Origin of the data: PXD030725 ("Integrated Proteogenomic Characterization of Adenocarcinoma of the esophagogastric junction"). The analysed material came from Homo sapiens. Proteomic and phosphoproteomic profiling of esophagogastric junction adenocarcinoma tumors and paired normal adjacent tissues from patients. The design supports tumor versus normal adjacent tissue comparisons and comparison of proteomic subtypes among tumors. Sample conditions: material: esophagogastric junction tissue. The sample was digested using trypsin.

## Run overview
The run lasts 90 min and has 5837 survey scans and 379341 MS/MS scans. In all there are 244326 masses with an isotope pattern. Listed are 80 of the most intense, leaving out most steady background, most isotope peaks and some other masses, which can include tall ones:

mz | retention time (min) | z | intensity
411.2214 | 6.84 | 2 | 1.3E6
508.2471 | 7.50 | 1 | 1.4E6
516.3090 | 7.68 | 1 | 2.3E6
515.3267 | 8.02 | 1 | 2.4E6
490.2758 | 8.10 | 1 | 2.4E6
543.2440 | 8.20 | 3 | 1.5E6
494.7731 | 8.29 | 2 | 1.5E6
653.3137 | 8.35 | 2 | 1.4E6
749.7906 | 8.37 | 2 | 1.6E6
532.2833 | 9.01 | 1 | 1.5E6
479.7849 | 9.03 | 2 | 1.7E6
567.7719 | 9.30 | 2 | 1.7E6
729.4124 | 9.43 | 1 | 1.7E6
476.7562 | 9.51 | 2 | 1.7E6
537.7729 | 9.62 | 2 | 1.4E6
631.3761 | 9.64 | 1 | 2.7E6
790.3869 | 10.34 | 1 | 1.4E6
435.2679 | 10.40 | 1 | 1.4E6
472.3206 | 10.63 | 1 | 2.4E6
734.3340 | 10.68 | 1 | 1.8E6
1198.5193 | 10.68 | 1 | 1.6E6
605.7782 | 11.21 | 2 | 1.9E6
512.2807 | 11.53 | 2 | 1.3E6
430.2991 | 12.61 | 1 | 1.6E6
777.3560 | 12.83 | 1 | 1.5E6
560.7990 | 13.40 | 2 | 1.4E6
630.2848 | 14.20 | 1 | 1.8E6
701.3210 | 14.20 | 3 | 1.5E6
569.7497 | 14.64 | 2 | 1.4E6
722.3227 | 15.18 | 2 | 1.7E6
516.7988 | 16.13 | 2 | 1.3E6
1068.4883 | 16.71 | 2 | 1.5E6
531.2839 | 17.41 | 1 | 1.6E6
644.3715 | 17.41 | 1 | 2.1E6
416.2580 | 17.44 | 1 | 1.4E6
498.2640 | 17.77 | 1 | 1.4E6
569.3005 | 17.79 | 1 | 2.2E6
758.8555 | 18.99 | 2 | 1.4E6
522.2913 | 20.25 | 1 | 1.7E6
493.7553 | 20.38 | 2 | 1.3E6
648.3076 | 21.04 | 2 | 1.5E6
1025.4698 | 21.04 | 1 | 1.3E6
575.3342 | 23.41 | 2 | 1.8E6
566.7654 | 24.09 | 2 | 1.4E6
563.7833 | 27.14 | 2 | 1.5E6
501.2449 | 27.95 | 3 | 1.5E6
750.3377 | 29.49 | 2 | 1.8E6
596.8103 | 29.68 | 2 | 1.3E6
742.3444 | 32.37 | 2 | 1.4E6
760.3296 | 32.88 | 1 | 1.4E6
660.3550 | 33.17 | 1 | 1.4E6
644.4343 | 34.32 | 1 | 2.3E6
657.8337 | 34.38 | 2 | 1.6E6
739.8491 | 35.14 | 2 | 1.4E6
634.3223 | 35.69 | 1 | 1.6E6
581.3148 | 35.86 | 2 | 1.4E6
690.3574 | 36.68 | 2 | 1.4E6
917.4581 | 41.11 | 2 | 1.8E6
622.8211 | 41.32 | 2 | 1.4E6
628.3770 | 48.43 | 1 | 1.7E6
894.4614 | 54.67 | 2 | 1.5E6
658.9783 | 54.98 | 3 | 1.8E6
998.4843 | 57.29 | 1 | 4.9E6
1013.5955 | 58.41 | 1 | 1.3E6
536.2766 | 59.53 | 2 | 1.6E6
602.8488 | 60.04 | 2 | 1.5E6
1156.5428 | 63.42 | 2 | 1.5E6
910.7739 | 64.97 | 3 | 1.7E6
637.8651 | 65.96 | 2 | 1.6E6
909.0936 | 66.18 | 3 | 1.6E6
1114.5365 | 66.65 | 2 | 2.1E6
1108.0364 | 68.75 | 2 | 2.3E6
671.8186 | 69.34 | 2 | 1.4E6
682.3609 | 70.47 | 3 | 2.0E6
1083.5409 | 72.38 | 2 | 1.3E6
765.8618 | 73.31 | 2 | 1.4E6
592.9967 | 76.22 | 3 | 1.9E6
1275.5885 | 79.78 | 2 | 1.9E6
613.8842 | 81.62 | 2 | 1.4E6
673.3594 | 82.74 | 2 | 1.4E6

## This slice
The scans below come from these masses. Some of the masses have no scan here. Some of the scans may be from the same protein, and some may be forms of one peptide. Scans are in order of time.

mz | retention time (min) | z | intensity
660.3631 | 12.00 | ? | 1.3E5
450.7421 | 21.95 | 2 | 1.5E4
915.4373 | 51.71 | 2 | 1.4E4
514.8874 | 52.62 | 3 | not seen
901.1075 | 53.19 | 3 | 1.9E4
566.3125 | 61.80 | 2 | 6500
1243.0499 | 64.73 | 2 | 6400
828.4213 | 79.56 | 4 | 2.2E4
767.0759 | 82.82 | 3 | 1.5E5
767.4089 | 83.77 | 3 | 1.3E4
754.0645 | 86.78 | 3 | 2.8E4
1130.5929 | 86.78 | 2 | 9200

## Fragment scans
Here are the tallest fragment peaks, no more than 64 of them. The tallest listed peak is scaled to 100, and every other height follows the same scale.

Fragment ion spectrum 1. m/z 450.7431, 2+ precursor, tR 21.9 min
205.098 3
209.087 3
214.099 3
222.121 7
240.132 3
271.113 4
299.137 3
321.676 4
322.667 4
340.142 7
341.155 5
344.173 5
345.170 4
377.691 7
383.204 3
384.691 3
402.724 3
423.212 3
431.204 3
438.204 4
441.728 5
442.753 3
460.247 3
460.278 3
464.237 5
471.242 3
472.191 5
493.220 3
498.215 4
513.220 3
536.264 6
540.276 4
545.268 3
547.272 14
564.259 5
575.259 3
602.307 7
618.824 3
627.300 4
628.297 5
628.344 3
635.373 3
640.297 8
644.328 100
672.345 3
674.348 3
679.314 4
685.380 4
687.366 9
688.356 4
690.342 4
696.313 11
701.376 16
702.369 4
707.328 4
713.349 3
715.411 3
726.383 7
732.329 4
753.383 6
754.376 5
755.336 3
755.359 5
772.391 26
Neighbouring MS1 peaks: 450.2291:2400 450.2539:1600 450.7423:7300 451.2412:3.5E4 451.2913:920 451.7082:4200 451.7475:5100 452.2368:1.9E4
Annotation: no ion series assigned
ID: unidentified

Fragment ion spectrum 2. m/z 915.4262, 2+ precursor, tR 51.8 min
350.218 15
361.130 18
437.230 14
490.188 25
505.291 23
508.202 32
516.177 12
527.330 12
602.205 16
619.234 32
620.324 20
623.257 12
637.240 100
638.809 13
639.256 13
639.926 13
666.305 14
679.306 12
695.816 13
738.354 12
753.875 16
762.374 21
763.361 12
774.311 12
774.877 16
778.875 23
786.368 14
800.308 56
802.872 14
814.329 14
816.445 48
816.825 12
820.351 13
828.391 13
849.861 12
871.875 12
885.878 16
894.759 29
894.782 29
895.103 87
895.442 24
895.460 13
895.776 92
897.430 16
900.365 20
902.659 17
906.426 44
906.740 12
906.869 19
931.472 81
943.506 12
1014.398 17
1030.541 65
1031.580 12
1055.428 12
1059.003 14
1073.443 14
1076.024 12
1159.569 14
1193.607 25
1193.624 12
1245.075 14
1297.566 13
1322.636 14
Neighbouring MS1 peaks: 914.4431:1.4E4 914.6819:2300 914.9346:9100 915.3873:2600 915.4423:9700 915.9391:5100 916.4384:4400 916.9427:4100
Annotation:
ion	m/z
b5	637.240
y9	931.472
y10	1030.541
b6	800.308
y8	816.445
prec-H2O++	906.426
b5-H2O	619.234
b4	508.202
y11	1193.607
b4-H2O	490.188
y14++	778.875
y5	505.291
y6	620.324
b3	361.130
b8	1014.398
y12	1322.636
ID: [+57.0215]-TDSFEYVDPVDGTVTK (confidence 0.75) / another sequence or form (confidence 0.25)
From: Phosphoglucomutase-like protein 5 (PGM5, Q15124), if the peptide is right

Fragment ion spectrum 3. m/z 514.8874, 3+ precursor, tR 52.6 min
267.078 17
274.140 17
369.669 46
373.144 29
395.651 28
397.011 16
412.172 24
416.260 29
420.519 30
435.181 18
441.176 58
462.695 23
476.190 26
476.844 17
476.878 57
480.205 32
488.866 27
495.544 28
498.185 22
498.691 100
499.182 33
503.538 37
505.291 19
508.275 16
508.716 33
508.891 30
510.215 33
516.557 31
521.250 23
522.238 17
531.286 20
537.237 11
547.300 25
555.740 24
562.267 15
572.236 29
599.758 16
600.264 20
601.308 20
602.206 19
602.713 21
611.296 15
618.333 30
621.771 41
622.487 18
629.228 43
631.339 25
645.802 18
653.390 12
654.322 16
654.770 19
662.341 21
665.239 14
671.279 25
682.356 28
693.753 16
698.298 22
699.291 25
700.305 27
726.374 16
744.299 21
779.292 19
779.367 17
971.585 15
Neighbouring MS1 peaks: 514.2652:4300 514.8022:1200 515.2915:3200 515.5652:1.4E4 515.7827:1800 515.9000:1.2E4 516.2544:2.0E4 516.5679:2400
Annotation:
ion	m/z
y11+++	476.878
prec-H2O+++	508.891
y3	416.260
b4	476.190
y4	547.300
y9++ 13C	600.264
y9++	599.758
ID: NTEMC[+57.0215]NVM[+15.9949]MQLR (confidence 0.55) / NTEM[+15.9949]C[+57.0215]NVMMQLR (confidence 0.30)
From: SWI/SNF-related matrix-associated actin-dependent regulator of chromatin subfamily A containing DEAD/H box 1 (SMARCAD1, Q9H4L7)

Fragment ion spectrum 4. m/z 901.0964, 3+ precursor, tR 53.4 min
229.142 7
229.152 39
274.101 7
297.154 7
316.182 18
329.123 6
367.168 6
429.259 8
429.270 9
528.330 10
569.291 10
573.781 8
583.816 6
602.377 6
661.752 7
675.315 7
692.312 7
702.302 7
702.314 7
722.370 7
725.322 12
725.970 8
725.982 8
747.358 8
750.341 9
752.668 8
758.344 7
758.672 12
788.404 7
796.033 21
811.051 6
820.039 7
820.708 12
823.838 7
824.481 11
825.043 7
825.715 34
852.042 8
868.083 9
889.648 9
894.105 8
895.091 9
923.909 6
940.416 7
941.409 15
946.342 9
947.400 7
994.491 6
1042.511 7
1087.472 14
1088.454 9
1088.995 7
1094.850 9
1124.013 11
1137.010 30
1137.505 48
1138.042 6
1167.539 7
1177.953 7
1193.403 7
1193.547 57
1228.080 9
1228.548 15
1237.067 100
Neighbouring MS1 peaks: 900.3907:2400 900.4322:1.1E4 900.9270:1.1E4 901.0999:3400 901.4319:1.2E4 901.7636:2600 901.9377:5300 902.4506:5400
Annotation:
ion	m/z
b22++	1237.067
b21++	1193.547
b20++ 13C	1137.505
y2	229.152
b20++	1137.010
y3	316.182
b22-NH3++	1228.548
b19++	1087.472
y8	824.481
y5	528.330
b22-H2O++	1228.080
y4	429.270
prec-H2O+++	895.091
int. PQA	297.154
ID: LYAESYERDPSGHDQEPQAVLSPL (confidence 0.60) / another sequence or form (confidence 0.40)
From: Phosphoglucomutase-like protein 5 (PGM5, Q15124), if the peptide is right

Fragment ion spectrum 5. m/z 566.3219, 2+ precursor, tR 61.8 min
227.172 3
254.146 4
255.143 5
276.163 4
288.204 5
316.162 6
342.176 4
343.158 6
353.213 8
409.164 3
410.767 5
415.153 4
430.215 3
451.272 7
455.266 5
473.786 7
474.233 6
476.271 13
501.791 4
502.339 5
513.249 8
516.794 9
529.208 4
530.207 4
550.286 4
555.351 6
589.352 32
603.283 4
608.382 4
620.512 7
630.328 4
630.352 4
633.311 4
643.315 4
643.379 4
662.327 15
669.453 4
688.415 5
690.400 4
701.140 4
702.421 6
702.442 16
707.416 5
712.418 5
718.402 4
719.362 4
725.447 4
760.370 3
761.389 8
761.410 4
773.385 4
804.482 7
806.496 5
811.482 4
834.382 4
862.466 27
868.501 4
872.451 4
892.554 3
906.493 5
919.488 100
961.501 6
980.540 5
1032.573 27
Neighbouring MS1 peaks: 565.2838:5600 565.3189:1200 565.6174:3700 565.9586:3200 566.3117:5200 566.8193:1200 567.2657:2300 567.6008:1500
Annotation:
ion	m/z
y8	919.488
y5	589.352
y9	1032.573
y7	862.466
y6	702.442
y4	476.271
y9++	516.794
b8	872.451
b4	430.215
ID: VLGC[+57.0215]ILSELK (confidence 0.99)
From: SWI/SNF-related matrix-associated actin-dependent regulator of chromatin subfamily A containing DEAD/H box 1 (SMARCAD1, Q9H4L7)

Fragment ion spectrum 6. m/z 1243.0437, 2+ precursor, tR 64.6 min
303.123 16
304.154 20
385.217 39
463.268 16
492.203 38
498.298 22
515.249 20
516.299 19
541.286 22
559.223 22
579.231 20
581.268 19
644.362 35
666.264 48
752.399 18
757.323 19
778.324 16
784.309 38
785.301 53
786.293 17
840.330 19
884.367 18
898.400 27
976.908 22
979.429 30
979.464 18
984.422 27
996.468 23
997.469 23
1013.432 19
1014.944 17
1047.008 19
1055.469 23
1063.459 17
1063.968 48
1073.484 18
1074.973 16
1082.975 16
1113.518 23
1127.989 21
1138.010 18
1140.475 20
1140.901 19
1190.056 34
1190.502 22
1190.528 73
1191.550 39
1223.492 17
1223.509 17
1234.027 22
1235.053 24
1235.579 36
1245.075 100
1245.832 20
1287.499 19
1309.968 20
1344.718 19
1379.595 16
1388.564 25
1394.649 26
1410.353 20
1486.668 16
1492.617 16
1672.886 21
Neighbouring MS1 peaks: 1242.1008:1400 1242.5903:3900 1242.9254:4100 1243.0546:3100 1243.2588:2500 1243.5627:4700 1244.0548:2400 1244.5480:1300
Annotation:
ion	m/z
y6	666.264
y4	492.203
b6	784.309
b8-NH3	979.429
y12	1388.564
b8	996.468
b8 13C	997.469
prec-H2O++	1234.027
y5	579.231
ID: YEDYNVIVTTYNC[+57.0215]AISSSDDR (confidence 0.90)
From: SWI/SNF-related matrix-associated actin-dependent regulator of chromatin subfamily A containing DEAD/H box 1 (SMARCAD1, Q9H4L7)

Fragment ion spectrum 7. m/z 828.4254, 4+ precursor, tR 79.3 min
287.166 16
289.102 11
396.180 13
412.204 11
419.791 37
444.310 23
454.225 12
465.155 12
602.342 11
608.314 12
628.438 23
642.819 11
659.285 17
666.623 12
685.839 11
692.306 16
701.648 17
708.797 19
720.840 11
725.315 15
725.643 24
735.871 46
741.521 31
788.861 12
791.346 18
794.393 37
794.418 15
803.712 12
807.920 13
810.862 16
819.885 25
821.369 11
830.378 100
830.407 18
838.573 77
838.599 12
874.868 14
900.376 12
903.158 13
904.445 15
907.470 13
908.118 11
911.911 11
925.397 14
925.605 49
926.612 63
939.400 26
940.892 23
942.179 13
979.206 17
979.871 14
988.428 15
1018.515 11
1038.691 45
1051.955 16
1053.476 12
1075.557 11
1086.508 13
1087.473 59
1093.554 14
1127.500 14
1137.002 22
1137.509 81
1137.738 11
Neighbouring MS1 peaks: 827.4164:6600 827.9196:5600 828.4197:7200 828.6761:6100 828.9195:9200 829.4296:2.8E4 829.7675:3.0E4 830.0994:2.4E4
Annotation:
ion	m/z
y8	838.573
b19++	1087.473
y9	925.605
y10	1038.691
y8++	419.791
y7	741.521
b16++	939.400
b19+++ 13C	725.643
y6	628.438
b20++	1137.002
b18+++	701.648
b18++	1051.955
b19+++	725.315
b9	1127.500
b15++	874.868
ID: LYAESYERDPSGHDQEPQAVLSPLIAIALK (confidence 0.90)
From: Phosphoglucomutase-like protein 5 (PGM5, Q15124)

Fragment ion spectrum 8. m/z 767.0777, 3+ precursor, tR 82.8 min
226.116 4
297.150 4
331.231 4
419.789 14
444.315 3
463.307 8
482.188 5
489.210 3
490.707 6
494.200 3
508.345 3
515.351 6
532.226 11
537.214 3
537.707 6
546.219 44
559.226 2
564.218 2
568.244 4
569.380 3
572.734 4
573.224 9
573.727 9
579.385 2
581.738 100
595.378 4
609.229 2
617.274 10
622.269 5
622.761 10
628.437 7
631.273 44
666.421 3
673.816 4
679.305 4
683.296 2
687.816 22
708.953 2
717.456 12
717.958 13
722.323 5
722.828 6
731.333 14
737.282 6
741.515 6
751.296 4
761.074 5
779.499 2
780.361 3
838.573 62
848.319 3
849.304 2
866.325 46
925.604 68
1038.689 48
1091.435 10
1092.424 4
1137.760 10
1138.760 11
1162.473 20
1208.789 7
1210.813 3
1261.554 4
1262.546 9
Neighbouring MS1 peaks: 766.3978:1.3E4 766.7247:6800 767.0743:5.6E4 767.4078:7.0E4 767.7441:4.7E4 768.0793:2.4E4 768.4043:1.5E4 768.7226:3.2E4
Against scan 7, this peptide measures about 1011.46 Da lighter. Shared peaks include scan 7's y6, y7, y8, y8++, y9 and y10. Moved by the same mass, divided by the ion's charge: scan 7's b18++ to 546.219 (b10++ here), b19++ to 581.738 (b11++ here), b20++ to 631.273 (b12++ here).
Annotation:
ion	m/z
b11++	581.738
y9	925.604
y8	838.573
y10	1038.689
b8	866.325
b12++	631.273
b10++	546.219
b13++	687.816
b11	1162.473
b14++	731.333
y8++	419.789
y14++ 13C	717.958
y14++	717.456
y11 13C	1138.760
b12-NH3++	622.761
b10	1091.435
y11	1137.760
b11-NH3++ 13C	573.727
b11-NH3++	573.224
y9++	463.307
y12	1208.789
y6	628.437
b10-NH3++	537.707
y5	515.351
b7	737.282
b14-NH3++	722.828
y7	741.515
prec-H2O+++	761.074
b9++	482.188
b14-H2O++	722.323
b12-H2O++	622.269
y3	331.231
int. PQ	226.116
b13-NH3++	679.305
b12	1261.554
b11-H2O++	572.734
b8-H2O	848.319
int. PLIAI	508.345
b10-H2O++	537.214
b5	494.200
y11++	569.380
y4	444.315
y14-NH3++	708.953
b6	609.229
int. PLIAIA	579.385
b8-NH3	849.304
ID: DPSGHDQEPQAVLSPLIAIALK (confidence 0.99)
From: Phosphoglucomutase-like protein 5 (PGM5, Q15124)

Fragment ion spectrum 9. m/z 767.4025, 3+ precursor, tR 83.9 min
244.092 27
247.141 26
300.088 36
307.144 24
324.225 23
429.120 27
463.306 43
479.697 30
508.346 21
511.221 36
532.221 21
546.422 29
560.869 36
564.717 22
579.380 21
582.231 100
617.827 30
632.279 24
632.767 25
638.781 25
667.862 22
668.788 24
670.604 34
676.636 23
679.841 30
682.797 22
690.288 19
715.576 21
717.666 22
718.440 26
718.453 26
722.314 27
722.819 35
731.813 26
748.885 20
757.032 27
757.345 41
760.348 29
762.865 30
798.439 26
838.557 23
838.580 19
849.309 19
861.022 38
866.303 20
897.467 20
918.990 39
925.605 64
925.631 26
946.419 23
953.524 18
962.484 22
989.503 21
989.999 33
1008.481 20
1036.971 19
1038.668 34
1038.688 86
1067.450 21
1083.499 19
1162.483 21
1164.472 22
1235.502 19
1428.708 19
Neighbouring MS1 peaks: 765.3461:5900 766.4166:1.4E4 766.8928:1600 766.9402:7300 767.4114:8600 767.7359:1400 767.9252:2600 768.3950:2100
Annotation:
ion	m/z
b11++	582.231
y10	1038.688
y9	925.605
y9++	463.306
y11-NH3++	560.869
b14-H2O++	722.819
int. PLI	324.225
int. PLIAI	508.346
y8	838.580
ID: DPSGHDQ[+0.9840]EPQAVLSPLIAIALK (confidence 0.35) / DPSGHDQEPQ[+0.9840]AVLSPLIAIALK (confidence 0.15) / another sequence or form (confidence 0.50)
From: Phosphoglucomutase-like protein 5 (PGM5, Q15124), if the peptide is right

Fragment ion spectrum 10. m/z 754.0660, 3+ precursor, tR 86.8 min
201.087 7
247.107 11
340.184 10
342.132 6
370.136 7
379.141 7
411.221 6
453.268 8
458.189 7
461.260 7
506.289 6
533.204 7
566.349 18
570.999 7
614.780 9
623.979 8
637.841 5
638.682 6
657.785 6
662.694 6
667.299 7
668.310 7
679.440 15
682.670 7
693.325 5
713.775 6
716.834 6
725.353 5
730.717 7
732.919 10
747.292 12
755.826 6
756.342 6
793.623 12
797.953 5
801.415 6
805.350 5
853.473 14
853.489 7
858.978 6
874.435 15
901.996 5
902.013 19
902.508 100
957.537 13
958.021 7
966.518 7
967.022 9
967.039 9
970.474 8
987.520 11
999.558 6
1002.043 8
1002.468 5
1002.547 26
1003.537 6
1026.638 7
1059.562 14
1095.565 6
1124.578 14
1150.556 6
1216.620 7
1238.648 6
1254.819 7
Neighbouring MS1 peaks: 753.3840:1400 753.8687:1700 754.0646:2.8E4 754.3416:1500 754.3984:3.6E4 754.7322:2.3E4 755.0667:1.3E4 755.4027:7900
Annotation:
ion	m/z
y15++	902.013
int. PLEIIL	679.440
y7	874.435
y9	1124.578
y18++	1059.562
y8	987.520
int. PLEI	453.268
y17++	1002.043
b5	458.189
y14++	853.489
y4-H2O	533.204
y16-NH3++	958.021
int. AEPL	411.221
ID: AADAEPLEIILHLPLLC[+57.0215]EDK (confidence 0.90)
From: NHP2-like protein 1 (SNU13, P55769)

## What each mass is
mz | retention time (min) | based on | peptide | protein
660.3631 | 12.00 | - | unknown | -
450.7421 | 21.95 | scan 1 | unknown | -
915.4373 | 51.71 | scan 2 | [+57.0215]-TDSFEYVDPVDGTVTK (uncertain) | PGM5, if the peptide is right
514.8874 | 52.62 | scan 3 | NTEMC[+57.0215]NVM[+15.9949]MQLR (site uncertain) | SMARCAD1
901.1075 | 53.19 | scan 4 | LYAESYERDPSGHDQEPQAVLSPL (uncertain) | PGM5, if the peptide is right
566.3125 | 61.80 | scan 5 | VLGC[+57.0215]ILSELK | SMARCAD1
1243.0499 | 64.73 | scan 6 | YEDYNVIVTTYNC[+57.0215]AISSSDDR | SMARCAD1
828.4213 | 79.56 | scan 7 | LYAESYERDPSGHDQEPQAVLSPLIAIALK | PGM5
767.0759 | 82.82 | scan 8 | DPSGHDQEPQAVLSPLIAIALK | PGM5
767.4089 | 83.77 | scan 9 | DPSGHDQ[+0.9840]EPQAVLSPLIAIALK (only a guess) | PGM5, if the peptide is right
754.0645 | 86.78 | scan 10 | AADAEPLEIILHLPLLC[+57.0215]EDK | SNU13
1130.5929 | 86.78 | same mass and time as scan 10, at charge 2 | AADAEPLEIILHLPLLC[+57.0215]EDK | SNU13

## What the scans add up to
- Scans 3, 5 and 6: 3 peptides of SWI/SNF-related matrix-associated actin-dependent regulator of chromatin subfamily A containing DEAD/H box 1 (SMARCAD1, Q9H4L7). These scans cover residues 594-614, 768-779 and 858-867 of its 1026 residues.
- Scans 7 and 8: 2 peptides of Phosphoglucomutase-like protein 5 (PGM5, Q15124). These scans cover residues 521-550 of its 567 residues. Scans 2, 4 and 9 may belong here too.